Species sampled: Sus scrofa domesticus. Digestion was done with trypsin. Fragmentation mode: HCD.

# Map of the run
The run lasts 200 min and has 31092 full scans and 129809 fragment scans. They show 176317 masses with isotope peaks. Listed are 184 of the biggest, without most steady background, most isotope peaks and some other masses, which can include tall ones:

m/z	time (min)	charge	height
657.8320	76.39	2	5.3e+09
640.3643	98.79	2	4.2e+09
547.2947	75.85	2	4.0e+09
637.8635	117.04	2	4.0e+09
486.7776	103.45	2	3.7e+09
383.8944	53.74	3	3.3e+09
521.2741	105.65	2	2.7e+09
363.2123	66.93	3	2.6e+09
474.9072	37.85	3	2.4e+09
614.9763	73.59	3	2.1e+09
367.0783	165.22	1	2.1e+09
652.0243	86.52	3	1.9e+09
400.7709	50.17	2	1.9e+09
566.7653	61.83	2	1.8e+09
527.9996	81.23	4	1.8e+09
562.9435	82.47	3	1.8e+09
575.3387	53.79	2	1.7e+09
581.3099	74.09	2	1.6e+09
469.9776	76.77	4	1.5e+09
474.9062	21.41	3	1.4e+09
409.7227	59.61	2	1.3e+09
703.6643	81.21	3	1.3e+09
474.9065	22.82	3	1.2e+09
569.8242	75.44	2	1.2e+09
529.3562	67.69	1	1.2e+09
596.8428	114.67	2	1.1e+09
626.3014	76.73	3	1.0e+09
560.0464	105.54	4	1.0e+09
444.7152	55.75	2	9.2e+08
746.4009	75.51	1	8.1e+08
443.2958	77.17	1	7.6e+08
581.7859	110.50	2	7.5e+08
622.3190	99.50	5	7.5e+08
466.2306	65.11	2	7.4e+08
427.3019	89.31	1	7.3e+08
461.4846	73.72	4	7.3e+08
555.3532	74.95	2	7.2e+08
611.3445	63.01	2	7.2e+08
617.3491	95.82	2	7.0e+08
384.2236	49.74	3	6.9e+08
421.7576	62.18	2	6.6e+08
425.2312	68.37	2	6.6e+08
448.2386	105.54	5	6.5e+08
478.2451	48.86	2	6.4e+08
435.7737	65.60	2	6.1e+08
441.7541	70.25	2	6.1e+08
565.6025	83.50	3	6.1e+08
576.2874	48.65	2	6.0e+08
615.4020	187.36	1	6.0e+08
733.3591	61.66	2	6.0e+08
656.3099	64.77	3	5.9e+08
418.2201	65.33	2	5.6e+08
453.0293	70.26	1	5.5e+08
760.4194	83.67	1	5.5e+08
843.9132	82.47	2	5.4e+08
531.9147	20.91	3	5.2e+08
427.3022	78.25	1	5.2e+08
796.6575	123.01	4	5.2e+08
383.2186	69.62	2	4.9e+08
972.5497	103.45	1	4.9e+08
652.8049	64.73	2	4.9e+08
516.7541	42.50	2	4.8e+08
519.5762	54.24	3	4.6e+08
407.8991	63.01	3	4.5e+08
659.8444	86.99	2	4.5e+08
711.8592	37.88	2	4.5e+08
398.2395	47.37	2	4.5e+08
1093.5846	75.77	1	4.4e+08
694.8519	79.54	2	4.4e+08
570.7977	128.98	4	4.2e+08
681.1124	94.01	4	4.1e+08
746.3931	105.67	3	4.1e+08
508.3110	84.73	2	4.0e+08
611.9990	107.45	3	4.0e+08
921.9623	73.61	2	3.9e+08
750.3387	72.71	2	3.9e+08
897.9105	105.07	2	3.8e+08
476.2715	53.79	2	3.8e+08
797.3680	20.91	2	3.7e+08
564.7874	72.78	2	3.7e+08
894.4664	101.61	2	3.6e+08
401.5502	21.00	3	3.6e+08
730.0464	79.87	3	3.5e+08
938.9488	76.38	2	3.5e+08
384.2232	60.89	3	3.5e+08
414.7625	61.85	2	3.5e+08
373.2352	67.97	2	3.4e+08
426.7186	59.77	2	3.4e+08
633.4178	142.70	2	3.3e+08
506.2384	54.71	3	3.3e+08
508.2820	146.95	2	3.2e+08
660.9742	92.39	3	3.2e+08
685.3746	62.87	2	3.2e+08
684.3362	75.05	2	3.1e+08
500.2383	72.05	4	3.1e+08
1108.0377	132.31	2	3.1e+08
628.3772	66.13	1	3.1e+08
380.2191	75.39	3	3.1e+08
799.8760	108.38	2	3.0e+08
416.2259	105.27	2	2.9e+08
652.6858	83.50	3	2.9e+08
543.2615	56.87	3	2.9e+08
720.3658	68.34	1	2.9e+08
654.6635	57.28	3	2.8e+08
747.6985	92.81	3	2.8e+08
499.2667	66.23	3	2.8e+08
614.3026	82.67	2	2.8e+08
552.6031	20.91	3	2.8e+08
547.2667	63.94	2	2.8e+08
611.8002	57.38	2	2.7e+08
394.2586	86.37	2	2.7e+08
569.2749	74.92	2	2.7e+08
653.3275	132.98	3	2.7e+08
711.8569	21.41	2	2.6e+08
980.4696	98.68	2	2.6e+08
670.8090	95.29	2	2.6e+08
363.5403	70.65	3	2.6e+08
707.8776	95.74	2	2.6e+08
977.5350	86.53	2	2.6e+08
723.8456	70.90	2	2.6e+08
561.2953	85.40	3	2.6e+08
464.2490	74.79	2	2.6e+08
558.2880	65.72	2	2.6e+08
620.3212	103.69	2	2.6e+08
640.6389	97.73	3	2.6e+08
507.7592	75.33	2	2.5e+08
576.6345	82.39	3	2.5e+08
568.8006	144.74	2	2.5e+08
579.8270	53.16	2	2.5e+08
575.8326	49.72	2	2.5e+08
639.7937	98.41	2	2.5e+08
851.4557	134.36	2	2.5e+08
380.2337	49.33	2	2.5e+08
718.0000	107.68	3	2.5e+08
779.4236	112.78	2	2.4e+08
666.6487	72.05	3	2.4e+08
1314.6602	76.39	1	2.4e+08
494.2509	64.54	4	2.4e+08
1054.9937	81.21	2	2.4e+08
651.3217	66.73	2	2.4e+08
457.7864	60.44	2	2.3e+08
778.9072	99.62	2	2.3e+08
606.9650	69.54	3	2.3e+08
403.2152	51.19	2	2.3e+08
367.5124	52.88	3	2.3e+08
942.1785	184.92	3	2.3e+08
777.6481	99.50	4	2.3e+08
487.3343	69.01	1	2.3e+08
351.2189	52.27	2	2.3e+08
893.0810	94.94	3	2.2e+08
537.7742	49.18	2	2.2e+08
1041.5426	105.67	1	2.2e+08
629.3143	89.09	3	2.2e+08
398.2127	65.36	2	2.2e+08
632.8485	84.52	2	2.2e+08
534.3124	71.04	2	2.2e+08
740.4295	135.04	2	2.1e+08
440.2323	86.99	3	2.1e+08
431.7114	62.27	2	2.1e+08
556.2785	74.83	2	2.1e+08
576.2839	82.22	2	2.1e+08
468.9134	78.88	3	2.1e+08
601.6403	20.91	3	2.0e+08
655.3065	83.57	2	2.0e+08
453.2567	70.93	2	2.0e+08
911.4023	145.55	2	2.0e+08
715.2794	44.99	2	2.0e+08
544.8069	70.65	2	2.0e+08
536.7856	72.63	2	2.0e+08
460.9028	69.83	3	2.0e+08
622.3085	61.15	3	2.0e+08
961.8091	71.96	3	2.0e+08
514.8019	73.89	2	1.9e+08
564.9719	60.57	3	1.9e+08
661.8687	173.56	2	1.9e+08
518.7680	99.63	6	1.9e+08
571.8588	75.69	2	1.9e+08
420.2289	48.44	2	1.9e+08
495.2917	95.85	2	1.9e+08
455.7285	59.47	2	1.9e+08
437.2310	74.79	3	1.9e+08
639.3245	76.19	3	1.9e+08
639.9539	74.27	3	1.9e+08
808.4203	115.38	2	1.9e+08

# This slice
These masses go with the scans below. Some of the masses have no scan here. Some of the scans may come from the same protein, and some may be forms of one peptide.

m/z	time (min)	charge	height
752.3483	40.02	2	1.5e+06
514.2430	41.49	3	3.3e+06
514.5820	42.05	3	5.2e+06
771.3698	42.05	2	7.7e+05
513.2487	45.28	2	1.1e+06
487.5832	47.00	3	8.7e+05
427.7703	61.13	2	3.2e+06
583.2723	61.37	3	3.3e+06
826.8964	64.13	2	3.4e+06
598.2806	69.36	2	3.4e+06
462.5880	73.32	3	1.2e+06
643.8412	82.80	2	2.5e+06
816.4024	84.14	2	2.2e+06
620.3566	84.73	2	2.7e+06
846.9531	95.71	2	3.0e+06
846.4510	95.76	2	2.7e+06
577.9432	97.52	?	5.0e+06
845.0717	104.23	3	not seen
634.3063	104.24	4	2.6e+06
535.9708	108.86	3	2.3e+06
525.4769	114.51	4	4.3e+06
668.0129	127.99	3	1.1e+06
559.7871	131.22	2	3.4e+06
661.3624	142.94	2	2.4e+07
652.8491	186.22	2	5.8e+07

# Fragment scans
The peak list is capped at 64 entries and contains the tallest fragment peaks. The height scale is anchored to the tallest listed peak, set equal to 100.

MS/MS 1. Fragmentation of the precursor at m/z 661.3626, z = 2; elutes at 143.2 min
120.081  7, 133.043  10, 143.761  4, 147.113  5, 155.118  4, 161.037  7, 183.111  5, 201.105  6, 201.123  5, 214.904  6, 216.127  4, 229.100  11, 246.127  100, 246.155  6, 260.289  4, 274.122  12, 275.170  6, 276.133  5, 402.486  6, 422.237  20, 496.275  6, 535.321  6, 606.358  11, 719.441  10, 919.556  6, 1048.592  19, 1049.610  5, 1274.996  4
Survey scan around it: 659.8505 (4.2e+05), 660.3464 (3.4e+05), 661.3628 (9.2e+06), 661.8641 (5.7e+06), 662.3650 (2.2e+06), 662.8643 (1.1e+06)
Top candidate: C[Carbamidomethyl]IESLIAIFQK
P(correct): 0.99
Fragment matches: 120.081 [imm(F)] | 133.043 [a1] | 147.113 [y1] | 183.111 [int. SL-H2O] | 201.123 [int. SL] | 246.127 [a2] | 274.122 [b2] | 275.170 [y2] | 276.133 [int. FQ] | 422.237 [y3] | 535.321 [y4] | 606.358 [y5] | 719.441 [y6] | 919.556 [y8] | 1048.592 [y9]

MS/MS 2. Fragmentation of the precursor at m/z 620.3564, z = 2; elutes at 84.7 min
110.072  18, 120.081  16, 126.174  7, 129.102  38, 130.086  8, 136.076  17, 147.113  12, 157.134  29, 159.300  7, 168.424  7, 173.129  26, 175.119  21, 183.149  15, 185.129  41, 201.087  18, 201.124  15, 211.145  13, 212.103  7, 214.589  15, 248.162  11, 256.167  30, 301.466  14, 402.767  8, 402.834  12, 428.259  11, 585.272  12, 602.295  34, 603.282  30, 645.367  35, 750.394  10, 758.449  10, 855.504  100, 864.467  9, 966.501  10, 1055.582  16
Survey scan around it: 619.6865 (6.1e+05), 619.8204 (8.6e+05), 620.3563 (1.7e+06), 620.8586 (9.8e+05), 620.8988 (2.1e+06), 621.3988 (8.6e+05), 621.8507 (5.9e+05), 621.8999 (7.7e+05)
Top candidate: ALAEPLSAAQLR
P(correct): 0.99
Fragment matches: 157.134 [a2] | 173.129 [int. LS-CO] | 175.119 [y1] | 183.149 [int. PL-CO] | 185.129 [b2] | 201.087 [int. AE] | 201.124 [int. LS] | 211.145 [int. PL] | 256.167 [b3] | 428.259 [y8++] | 645.367 [y6] | 758.449 [y7] | 855.504 [y8] | 1055.582 [y10]

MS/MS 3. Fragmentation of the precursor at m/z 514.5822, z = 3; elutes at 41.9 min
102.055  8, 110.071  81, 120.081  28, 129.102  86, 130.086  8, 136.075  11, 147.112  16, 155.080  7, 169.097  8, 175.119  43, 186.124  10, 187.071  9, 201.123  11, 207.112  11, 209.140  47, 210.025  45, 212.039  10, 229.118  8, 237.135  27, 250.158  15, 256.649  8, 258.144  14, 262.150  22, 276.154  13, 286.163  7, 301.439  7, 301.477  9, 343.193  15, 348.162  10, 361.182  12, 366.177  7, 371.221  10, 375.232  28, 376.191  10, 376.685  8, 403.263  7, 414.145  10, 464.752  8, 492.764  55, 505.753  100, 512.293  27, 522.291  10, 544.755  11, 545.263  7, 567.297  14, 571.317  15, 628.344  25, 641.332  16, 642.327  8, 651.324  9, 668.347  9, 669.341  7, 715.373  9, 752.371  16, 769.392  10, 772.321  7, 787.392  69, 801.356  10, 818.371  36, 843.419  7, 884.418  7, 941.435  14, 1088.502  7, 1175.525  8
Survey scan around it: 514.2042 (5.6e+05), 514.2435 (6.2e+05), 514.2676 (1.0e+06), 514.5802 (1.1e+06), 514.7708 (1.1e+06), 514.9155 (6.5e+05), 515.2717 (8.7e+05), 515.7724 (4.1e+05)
Top candidate: HVESFGDQEHISR at M+1
P(correct): 0.90
Fragment matches: 102.055 [imm(E)] | 110.071 [imm(H)] | 120.081 [imm(F)] | 175.119 [y1] | 209.140 [a2] | 237.135 [b2] | 256.649 [y4++] | 262.150 [y2] | 348.162 [b3-H2O] | 366.177 [b3] | 375.232 [y3] | 376.191 [y6-H2O++] | 376.685 [y6-NH3++] | 512.293 [y4] | 544.755 [y9++] | 641.332 [y5] | 752.371 [y6-NH3] | 769.392 [y6] | 772.321 [b7] | 884.418 [y7] | 941.435 [y8] | 1088.502 [y9] | 1175.525 [y10]

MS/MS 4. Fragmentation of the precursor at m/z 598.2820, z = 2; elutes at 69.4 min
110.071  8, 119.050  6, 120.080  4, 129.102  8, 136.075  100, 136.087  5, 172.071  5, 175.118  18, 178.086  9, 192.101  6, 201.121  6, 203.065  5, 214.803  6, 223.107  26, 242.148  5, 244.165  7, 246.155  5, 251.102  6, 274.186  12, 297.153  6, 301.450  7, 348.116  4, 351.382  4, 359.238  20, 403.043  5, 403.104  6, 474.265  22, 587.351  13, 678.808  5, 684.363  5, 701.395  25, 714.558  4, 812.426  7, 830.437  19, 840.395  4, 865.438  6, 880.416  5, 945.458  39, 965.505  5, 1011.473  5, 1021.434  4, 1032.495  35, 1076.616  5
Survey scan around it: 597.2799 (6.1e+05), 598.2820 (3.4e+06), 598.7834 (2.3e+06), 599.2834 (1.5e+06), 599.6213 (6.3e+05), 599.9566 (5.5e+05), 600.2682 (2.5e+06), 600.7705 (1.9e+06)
Top candidate: YSDENLDLAR
P(correct): 0.99
Fragment matches: 136.075 [imm(Y)] | 175.118 [y1] | 203.065 [int. SD] | 223.107 [a2] | 246.155 [y2] | 251.102 [b2] | 348.116 [b3-H2O] | 359.238 [y3] | 474.265 [y4] | 587.351 [y5] | 684.363 [y6-NH3] | 701.395 [y6] | 812.426 [y7-H2O] | 830.437 [y7] | 945.458 [y8] | 1021.434 [b9] | 1032.495 [y9]

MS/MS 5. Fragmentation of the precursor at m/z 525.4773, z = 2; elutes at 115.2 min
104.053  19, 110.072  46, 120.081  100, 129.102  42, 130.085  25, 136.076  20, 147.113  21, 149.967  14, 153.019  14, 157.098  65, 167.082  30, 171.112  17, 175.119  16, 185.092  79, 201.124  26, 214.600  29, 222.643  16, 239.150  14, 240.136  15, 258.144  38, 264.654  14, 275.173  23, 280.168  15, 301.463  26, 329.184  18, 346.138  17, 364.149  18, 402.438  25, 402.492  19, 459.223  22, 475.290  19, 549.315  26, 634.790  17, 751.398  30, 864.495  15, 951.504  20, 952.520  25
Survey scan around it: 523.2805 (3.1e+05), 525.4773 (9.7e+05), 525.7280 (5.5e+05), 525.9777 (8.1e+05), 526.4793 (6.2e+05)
Top candidate: unidentified

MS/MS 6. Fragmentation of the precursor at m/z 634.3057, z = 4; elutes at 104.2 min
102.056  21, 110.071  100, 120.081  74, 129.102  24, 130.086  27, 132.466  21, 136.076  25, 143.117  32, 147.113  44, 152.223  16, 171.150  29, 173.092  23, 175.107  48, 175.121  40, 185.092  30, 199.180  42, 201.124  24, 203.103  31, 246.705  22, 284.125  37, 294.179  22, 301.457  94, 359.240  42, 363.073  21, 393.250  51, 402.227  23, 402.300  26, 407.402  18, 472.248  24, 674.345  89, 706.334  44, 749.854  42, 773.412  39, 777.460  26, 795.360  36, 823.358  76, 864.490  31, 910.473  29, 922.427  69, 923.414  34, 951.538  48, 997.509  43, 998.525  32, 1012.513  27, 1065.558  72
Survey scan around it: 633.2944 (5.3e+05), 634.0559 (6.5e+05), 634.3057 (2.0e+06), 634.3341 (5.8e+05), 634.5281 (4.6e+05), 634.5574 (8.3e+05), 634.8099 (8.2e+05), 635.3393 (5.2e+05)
Top candidate: AEEIHENVISPADMSHVAEDALR at M+1
P(correct): 0.90
Fragment matches: 102.056 [imm(E)] | 110.071 [imm(H)] | 173.092 [a2] | 175.121 [y1] | 284.125 [int. PAD] | 359.240 [y3] | 674.345 [y6] | 706.334 [y13++] | 749.854 [y14++] | 773.412 [y7] | 795.360 [a7] | 823.358 [b7] | 910.473 [y8] | 922.427 [b8] | 997.509 [y9]

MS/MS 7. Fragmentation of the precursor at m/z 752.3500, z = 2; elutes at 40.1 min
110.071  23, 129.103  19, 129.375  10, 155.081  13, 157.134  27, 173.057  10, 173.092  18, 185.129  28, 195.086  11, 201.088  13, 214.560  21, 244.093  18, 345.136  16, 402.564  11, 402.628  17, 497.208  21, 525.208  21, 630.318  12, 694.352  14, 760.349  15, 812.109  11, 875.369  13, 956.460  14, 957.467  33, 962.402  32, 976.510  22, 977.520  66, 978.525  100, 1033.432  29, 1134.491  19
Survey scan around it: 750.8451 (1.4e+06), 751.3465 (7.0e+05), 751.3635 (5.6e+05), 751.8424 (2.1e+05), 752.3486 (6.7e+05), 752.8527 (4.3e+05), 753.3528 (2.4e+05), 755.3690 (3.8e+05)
Top candidate: ALGQTASDGSGPEDAK
P(correct): 0.90
Fragment matches: 129.103 [y1-H2O] | 157.134 [a2] | 185.129 [b2] | 760.349 [y8] | 875.369 [y9] | 962.402 [y10] | 1033.432 [y11] | 1134.491 [y12]

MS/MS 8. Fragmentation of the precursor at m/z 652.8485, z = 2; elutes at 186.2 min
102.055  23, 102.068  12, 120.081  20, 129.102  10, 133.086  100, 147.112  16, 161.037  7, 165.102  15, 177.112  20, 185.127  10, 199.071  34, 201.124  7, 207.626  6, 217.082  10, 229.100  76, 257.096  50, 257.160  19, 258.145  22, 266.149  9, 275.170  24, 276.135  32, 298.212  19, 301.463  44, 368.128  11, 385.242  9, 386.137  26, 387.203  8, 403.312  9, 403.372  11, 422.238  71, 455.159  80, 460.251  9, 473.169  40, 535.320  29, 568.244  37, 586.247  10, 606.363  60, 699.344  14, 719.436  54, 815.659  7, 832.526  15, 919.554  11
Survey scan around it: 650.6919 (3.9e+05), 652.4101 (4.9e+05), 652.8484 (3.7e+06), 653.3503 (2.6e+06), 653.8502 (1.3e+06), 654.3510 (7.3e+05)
Against scan 1, this peptide measures about 17.03 Da lighter. Recurring here: scan 1's y1, y2, y3, y4, y5, y6 and y8. Moved by the same mass: scan 1's b2 to 257.096.
Top candidate: C[Pyro-carbamidomethyl]IESLIAIFQK
P(correct): 0.75
Fragment matches: 102.055 [imm(E)] | 120.081 [imm(F)] | 129.102 [y1-H2O] | 147.112 [y1] | 185.127 [int. IA] | 199.071 [int. ES-H2O] | 201.124 [int. SL] | 217.082 [int. ES] | 229.100 [a2] | 257.096 [b2] | 257.160 [y2-H2O] | 258.145 [y2-NH3] | 275.170 [y2] | 276.135 [int. FQ] | 298.212 [int. LIA] | 368.128 [b3-H2O] | 385.242 [int. SLIA] | 386.137 [b3] | 422.238 [y3] | 455.159 [b4-H2O] | 460.251 [int. AIFQ] | 473.169 [b4] | 535.320 [y4] | 568.244 [b5-H2O] | 586.247 [b5] | 606.363 [y5] | 699.344 [b6] | 719.436 [y6] | 832.526 [y7] | 919.554 [y8]

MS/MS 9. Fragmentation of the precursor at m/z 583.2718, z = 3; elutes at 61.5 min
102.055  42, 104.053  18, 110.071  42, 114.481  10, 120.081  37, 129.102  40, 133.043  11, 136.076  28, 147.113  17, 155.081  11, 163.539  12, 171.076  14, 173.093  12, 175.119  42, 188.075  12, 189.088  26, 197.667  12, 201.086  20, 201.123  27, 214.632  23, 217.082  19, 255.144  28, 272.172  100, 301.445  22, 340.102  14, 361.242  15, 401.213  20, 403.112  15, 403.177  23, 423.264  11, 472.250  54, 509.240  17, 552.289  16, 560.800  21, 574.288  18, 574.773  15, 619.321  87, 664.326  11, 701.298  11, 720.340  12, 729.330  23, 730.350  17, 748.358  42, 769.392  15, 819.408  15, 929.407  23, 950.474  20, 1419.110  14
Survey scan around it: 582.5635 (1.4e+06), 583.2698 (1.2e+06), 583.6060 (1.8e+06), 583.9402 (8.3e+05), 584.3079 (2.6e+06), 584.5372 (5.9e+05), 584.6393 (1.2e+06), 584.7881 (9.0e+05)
Top candidate: VSHQGYGAEAEFAEPR
P(correct): 0.99
Fragment matches: 102.055 [imm(E)] | 110.071 [imm(H)] | 120.081 [imm(F)] | 136.076 [imm(Y)] | 173.093 [int. AE-CO] | 175.119 [y1] | 201.086 [int. AE] | 255.144 [y2-NH3] | 272.172 [y2] | 401.213 [y3] | 472.250 [y4] | 509.240 [b5] | 619.321 [y5] | 729.330 [b7] | 730.350 [y6-H2O] | 748.358 [y6] | 819.408 [y7] | 929.407 [b9]

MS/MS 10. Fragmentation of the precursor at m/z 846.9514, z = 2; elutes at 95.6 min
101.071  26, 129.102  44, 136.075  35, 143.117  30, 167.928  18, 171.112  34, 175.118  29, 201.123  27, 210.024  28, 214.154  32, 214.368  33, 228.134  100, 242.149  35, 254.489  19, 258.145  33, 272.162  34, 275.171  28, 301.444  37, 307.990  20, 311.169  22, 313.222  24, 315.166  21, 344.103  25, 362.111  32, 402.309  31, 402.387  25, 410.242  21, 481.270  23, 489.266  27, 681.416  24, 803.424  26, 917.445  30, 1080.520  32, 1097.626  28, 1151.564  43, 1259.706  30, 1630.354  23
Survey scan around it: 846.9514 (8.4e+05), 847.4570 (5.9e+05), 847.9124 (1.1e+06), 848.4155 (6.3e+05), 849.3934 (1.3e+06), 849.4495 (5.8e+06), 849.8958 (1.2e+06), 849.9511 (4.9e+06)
Top candidate: VAGISLAYNSVQDVQK at M+1
P(correct): 0.90
Fragment matches: 101.071 [imm(Q)] | 129.102 [y1-H2O] | 136.075 [imm(Y)] | 143.117 [a2] | 171.112 [b2] | 228.134 [b3] | 242.149 [int. AGI] | 258.145 [y2-NH3] | 272.162 [int. SLA] | 275.171 [y2] | 315.166 [int. SVQ] | 410.242 [b5-H2O] | 489.266 [y4] | 803.424 [y7] | 1080.520 [y9] | 1151.564 [y10]

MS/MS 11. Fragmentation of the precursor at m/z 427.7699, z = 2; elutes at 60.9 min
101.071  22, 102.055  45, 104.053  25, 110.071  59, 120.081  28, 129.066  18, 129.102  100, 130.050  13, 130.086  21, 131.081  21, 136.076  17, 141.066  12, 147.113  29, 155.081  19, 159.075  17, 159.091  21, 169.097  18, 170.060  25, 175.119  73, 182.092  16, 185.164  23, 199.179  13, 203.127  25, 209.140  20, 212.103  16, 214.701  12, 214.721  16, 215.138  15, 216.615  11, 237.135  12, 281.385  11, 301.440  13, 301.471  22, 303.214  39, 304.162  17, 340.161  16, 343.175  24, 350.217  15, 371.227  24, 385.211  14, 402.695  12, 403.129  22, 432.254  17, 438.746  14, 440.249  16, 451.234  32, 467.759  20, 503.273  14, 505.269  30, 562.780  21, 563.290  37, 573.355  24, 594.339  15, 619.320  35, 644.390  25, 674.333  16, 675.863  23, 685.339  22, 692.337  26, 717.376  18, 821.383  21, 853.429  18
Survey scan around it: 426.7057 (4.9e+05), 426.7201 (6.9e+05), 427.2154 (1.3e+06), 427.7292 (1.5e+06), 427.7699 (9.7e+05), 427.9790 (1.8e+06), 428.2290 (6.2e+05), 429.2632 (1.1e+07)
Top candidate: none found

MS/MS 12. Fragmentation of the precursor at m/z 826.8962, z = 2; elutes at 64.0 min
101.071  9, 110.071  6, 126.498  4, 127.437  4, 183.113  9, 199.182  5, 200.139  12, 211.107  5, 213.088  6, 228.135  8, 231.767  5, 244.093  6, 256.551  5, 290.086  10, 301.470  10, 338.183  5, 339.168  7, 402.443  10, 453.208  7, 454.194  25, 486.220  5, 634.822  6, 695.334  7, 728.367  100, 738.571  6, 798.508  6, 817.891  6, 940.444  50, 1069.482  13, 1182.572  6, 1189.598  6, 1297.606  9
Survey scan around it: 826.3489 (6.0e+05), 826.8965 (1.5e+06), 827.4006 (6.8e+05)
Top candidate: QVQDLEPDPGSAGSPR
P(correct): 0.90
Fragment matches: 101.071 [a1] | 200.139 [a2] | 211.107 [b2-NH3] | 213.088 [int. PD] | 228.135 [b2] | 244.093 [int. QD] | 338.183 [b3-H2O] | 339.168 [b3-NH3] | 453.208 [b4-H2O] | 454.194 [b4-NH3] | 486.220 [int. QDLE] | 695.334 [b6-H2O] | 728.367 [y8] | 817.891 [parent-H2O++] | 940.444 [y10] | 1069.482 [y11] | 1182.572 [y12] | 1297.606 [y13]

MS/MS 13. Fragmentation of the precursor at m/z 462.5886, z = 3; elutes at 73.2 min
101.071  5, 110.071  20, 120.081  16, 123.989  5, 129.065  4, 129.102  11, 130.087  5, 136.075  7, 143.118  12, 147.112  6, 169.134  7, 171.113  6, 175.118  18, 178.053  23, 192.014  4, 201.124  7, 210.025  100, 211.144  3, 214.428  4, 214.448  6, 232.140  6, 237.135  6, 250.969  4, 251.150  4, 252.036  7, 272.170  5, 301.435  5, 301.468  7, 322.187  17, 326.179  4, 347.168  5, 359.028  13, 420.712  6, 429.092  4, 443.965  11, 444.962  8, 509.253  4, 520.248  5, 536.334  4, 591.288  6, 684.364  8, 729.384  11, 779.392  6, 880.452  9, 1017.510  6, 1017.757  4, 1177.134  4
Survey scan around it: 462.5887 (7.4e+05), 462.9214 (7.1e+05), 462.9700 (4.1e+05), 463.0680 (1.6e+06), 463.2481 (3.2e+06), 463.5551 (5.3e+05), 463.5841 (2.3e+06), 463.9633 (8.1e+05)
Top candidate: VAVVHTLQTDFR
P(correct): 0.99
Fragment matches: 101.071 [imm(Q)] | 110.071 [imm(H)] | 120.081 [imm(F)] | 143.118 [a2] | 171.113 [b2] | 175.118 [y1] | 322.187 [y2] | 509.253 [y8++] | 520.248 [y4-H2O] | 880.452 [y7] | 1017.510 [y8]

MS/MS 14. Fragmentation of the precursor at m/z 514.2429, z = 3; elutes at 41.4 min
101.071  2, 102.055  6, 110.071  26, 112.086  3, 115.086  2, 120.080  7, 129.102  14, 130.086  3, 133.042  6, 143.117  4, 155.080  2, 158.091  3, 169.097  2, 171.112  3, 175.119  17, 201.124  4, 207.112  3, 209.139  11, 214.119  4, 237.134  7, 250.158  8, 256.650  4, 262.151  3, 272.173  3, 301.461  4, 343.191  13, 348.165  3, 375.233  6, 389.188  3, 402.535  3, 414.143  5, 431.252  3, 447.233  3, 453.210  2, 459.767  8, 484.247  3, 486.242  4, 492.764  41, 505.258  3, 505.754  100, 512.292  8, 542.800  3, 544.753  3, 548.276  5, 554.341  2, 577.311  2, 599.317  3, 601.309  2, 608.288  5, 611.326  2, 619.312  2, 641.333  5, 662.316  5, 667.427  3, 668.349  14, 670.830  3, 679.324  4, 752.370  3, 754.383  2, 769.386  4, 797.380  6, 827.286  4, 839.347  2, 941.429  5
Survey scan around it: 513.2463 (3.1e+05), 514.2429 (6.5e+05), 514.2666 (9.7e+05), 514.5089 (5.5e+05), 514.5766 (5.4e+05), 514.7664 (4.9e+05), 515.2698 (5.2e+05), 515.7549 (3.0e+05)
Top candidate: HVESFGDQEHISR
P(correct): 0.99
Fragment matches: 101.071 [imm(Q)] | 102.055 [imm(E)] | 110.071 [imm(H)] | 112.086 [imm(R-NH3)] | 120.080 [imm(F)] | 158.091 [y1-NH3] | 175.119 [y1] | 209.139 [a2] | 237.134 [b2] | 256.650 [y4++] | 262.151 [y2] | 348.165 [b3-H2O] | 375.233 [y3] | 453.210 [b4] | 512.292 [y4] | 544.753 [y9++] | 641.333 [y5] | 752.370 [y6-NH3] | 769.386 [y6] | 941.429 [y8]

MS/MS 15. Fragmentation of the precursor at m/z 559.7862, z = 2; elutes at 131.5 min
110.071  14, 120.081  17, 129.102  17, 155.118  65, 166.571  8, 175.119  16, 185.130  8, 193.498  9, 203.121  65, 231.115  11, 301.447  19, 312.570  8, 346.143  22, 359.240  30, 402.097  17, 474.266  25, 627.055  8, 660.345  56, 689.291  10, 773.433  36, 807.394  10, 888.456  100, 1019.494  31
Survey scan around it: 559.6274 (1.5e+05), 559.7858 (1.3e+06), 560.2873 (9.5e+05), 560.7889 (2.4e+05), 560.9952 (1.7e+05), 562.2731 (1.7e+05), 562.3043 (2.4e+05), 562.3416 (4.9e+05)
Top candidate: VMDLWDLAR
P(correct): 0.99
Fragment matches: 175.119 [y1] | 185.130 [int. LA] | 203.121 [a2] | 231.115 [b2] | 346.143 [b3] | 359.240 [y3] | 474.266 [y4] | 660.345 [y5] | 773.433 [y6] | 888.456 [y7] | 1019.494 [y8]

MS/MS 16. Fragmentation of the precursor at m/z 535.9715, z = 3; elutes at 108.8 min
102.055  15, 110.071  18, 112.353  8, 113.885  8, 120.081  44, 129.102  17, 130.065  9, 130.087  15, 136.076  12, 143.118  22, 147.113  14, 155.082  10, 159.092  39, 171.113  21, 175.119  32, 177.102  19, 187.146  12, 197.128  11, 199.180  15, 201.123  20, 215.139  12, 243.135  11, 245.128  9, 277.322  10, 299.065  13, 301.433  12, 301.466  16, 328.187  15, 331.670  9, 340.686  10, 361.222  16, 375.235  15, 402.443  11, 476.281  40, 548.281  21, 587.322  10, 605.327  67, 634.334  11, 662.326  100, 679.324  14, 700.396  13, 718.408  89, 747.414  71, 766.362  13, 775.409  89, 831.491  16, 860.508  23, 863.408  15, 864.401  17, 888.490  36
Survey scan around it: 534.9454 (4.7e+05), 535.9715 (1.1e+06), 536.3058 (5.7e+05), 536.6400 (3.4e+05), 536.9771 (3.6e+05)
Top candidate: VREYNILLETLSR
P(correct): 0.99
Fragment matches: 102.055 [imm(E)] | 136.076 [imm(Y)] | 175.119 [y1] | 197.128 [int. TL-H2O] | 201.123 [int. LS] | 215.139 [int. TL] | 243.135 [int. LE] | 245.128 [y2-NH3] | 331.670 [b5++] | 375.235 [y3] | 476.281 [y4] | 548.281 [b4] | 587.322 [y5-H2O] | 605.327 [y5] | 634.334 [a5] | 662.326 [b5] | 700.396 [y6-H2O] | 718.408 [y6] | 747.414 [a6] | 775.409 [b6] | 831.491 [y7] | 888.490 [b7]

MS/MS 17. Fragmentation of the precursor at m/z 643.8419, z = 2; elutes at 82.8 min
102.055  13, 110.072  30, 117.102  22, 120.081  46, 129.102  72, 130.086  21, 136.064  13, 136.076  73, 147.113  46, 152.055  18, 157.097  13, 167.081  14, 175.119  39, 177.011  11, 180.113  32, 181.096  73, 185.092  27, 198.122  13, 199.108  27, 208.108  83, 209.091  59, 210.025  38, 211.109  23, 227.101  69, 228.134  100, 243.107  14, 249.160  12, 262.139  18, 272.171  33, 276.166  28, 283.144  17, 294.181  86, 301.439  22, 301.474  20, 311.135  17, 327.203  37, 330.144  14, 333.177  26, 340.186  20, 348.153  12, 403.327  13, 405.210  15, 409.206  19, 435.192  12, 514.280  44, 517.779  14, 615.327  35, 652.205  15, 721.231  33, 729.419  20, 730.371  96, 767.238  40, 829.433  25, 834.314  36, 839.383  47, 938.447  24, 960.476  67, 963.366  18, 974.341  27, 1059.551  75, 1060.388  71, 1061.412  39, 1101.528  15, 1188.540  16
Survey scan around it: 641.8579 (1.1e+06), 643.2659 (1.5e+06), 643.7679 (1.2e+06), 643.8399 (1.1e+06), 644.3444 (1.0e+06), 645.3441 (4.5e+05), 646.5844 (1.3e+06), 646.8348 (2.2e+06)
Top candidate: VQVMVPEVETR
P(correct): 0.99
Fragment matches: 102.055 [imm(E)] | 175.119 [y1] | 211.109 [b2-NH3] | 228.134 [b2] | 276.166 [y2] | 327.203 [b3] | 405.210 [y3] | 730.371 [y6] | 829.433 [y7] | 960.476 [y8] | 1059.551 [y9]

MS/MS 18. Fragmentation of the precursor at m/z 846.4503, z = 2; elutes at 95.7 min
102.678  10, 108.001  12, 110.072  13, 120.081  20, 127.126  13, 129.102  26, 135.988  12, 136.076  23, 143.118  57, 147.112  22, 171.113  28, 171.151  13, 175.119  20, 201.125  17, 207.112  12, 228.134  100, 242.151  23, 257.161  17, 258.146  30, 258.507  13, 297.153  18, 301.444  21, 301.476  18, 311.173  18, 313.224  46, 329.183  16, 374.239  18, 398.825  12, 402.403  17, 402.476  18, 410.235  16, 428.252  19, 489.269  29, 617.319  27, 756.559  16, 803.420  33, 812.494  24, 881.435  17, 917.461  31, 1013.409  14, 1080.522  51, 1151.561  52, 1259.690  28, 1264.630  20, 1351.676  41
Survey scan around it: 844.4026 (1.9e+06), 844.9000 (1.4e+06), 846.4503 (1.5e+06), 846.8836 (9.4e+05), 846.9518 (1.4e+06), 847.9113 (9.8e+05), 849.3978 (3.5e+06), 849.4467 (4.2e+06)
Top candidate: VAGISLAYNSVQDVQK
P(correct): 0.99
Fragment matches: 129.102 [y1-H2O] | 136.076 [imm(Y)] | 143.118 [a2] | 147.112 [y1] | 171.113 [b2] | 228.134 [b3] | 257.161 [y2-H2O] | 258.146 [y2-NH3] | 374.239 [y3] | 410.235 [b5-H2O] | 428.252 [b5] | 489.269 [y4] | 617.319 [y5] | 803.420 [y7] | 917.461 [y8] | 1080.522 [y9] | 1151.561 [y10] | 1264.630 [y11] | 1351.676 [y12]

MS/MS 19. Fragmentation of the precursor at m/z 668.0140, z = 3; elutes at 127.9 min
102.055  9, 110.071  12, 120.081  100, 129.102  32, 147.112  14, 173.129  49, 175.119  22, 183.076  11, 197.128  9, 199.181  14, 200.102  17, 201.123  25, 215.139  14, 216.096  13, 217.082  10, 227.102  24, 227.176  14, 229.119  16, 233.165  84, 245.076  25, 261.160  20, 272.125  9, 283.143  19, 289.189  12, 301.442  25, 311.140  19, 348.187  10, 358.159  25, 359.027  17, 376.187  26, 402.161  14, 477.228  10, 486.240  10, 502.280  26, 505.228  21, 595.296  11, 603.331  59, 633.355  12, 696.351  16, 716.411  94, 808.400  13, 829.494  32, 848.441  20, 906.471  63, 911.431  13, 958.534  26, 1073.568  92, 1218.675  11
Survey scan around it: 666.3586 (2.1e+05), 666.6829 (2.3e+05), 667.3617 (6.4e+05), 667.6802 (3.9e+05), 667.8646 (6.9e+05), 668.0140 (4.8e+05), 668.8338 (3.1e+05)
Top candidate: unidentified

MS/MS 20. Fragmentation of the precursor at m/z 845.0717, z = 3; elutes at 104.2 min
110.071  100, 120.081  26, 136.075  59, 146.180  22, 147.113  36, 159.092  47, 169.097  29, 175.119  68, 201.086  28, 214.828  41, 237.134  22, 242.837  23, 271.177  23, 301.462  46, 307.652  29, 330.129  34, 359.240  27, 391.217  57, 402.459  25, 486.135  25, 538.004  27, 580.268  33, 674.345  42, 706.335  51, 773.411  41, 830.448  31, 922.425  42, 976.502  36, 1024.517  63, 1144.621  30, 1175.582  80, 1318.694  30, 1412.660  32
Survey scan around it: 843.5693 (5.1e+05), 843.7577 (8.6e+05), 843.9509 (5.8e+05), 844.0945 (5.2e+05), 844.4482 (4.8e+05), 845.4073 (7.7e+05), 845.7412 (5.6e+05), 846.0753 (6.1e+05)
Top candidate: AEEIHENVISPADMSHVAEDALR
P(correct): 0.90
Fragment matches: 110.071 [imm(H)] | 175.119 [y1] | 201.086 [b2] | 271.177 [y2-NH3] | 330.129 [b3] | 359.240 [y3] | 580.268 [b5] | 674.345 [y6] | 706.335 [y13++] | 773.411 [y7] | 922.425 [b8]

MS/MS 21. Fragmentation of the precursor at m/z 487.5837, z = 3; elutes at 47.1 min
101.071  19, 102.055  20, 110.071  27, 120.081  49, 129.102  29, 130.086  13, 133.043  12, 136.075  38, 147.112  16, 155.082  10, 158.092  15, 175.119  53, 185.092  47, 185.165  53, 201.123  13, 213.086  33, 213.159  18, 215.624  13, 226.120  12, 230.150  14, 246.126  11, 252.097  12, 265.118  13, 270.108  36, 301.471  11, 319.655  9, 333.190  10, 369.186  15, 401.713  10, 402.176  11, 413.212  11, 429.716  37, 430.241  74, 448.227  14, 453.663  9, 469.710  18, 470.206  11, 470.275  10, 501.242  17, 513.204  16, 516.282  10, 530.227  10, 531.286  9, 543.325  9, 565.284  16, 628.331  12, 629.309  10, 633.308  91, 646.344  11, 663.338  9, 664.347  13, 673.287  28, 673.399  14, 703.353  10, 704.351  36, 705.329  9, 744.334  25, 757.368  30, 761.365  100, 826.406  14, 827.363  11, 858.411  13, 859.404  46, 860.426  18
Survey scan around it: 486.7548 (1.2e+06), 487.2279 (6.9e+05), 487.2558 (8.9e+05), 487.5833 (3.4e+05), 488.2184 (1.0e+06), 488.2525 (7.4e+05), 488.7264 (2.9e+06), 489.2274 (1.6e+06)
Top candidate: LRAEGTEC[Carbamidomethyl]LPASR at M+1
P(correct): 0.99
Fragment matches: 102.055 [imm(E)] | 133.043 [imm(C(cam))] | 158.092 [y1-NH3] | 175.119 [y1] | 215.624 [y4++] | 333.190 [y3] | 413.212 [y4-NH3] | 430.241 [y4] | 470.275 [b4] | 543.325 [y5] | 703.353 [y6] | 704.351 [y6 iso1]

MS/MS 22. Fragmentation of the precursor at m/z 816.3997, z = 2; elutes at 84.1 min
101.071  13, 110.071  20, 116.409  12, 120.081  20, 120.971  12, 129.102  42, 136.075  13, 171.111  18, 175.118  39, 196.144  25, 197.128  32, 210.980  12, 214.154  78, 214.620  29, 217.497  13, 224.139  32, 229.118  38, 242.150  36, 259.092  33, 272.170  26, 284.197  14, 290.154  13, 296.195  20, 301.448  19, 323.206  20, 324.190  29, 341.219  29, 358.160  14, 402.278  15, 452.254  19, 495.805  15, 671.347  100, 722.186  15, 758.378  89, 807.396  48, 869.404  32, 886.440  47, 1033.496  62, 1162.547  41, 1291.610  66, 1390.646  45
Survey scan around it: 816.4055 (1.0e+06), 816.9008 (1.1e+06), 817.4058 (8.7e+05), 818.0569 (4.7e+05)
Top candidate: QLVEEFQSPGGVGER
P(correct): 0.90
Fragment matches: 101.071 [a1] | 120.081 [imm(F)] | 175.118 [y1] | 214.154 [a2] | 224.139 [b2-H2O] | 229.118 [int. VE] | 242.150 [b2] | 259.092 [int. EE] | 323.206 [b3-H2O] | 324.190 [b3-NH3] | 341.219 [b3] | 358.160 [int. VEE] | 452.254 [b4-H2O] | 671.347 [y7] | 758.378 [y8] | 807.396 [parent-H2O++] | 869.404 [y9-NH3] | 886.440 [y9] | 1033.496 [y10] | 1162.547 [y11] | 1390.646 [y13]

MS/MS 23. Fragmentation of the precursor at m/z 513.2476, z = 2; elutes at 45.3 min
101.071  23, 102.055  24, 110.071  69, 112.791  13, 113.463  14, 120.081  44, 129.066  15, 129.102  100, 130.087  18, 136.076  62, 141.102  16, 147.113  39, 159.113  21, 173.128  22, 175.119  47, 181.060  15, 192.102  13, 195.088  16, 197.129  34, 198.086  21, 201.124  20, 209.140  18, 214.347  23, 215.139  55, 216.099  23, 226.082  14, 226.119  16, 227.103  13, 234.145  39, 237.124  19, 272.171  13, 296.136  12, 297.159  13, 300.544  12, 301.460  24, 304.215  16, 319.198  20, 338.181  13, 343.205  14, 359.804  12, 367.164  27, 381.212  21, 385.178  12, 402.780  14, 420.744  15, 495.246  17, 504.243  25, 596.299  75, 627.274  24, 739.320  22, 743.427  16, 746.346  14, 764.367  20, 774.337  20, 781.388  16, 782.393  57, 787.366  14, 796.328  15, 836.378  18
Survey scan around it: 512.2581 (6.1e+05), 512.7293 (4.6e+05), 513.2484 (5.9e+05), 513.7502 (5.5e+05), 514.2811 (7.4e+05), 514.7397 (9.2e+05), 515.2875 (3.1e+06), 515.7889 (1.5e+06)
Top candidate: QDSVTNFSK
P(correct): 0.99
Fragment matches: 101.071 [a1] | 120.081 [imm(F)] | 129.102 [y1-H2O] | 130.087 [y1-NH3] | 147.113 [y1] | 216.099 [a2] | 226.082 [b2-H2O] | 234.145 [y2] | 381.212 [y3] | 504.243 [parent-H2O++] | 596.299 [y5] | 627.274 [b6-H2O] | 774.337 [b7-H2O] | 782.393 [y7]

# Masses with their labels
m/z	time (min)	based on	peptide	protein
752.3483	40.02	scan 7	ALGQTASDGSGPEDAK	Nodal modulator 1 (A0A480KJ89)
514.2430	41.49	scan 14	HVESFGDQEHISR	LDL receptor related protein associated protein 1 (A0A8D0T9E3)
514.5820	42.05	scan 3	HVESFGDQEHISR at M+1	LDL receptor related protein associated protein 1 (A0A8D0T9E3)
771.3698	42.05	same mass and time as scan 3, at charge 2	HVESFGDQEHISR at M+1	LDL receptor related protein associated protein 1 (A0A8D0T9E3)
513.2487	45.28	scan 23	QDSVTNFSK	Carnitine O-acetyltransferase (A0A8D1T612)
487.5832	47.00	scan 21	LRAEGTEC[Carbamidomethyl]LPASR at M+1	Acylglycerol kinase, mitochondrial (A0A4X1V2B5)
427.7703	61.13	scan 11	no label	-
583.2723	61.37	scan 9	VSHQGYGAEAEFAEPR	LDL receptor related protein associated protein 1 (A0A8D0T9E3)
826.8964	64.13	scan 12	QVQDLEPDPGSAGSPR	ADPRS
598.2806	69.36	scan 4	YSDENLDLAR	LONP1
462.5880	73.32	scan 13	VAVVHTLQTDFR	SPRYD4
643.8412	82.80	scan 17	VQVMVPEVETR	Nodal modulator 1 (A0A480KJ89)
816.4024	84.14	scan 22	QLVEEFQSPGGVGER	Carnitine O-acetyltransferase (A0A8D1T612)
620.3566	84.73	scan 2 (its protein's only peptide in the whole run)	ALAEPLSAAQLR	CHPT1 (rests on one peptide)
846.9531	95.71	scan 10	VAGISLAYNSVQDVQK at M+1	ADPRS
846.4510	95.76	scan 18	VAGISLAYNSVQDVQK	ADPRS
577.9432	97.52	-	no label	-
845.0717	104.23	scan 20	AEEIHENVISPADMSHVAEDALR	LDL receptor related protein associated protein 1 (A0A8D0T9E3)
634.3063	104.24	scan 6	AEEIHENVISPADMSHVAEDALR at M+1	LDL receptor related protein associated protein 1 (A0A8D0T9E3)
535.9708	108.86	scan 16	VREYNILLETLSR	LDL receptor related protein associated protein 1 (A0A8D0T9E3)
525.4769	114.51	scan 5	no label	-
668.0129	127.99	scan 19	no label	-
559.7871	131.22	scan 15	VMDLWDLAR	LDL receptor related protein associated protein 1 (A0A8D0T9E3)
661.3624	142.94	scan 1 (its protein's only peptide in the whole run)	C[Carbamidomethyl]IESLIAIFQK	S100A11 (rests on one peptide)
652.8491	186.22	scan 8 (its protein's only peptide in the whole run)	C[Pyro-carbamidomethyl]IESLIAIFQK (uncertain)	S100A11, if the peptide is right (rests on one peptide)

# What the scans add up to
- Scans 3, 6, 9, 14, 15, 16 and 20: 5 peptides of LDL receptor related protein associated protein 1 (A0A8D0T9E3). These scans cover residues 182-217, 240-264 and 306-318 of its 495 residues.
- Scans 7 and 17: 2 peptides of Nodal modulator 1 (A0A480KJ89). These scans cover residues 464-474 and 1196-1211 of its 1222 residues.
- Scans 10, 12 and 18: 2 peptides of ADP-ribosylhydrolase ARH3 (ADPRS, F1SV59). These scans cover residues 163-178 and 266-281 of its 473 residues.
- Scans 22 and 23: 2 peptides of Carnitine O-acetyltransferase (A0A8D1T612). These scans cover residues 86-100 and 205-213 of its 684 residues.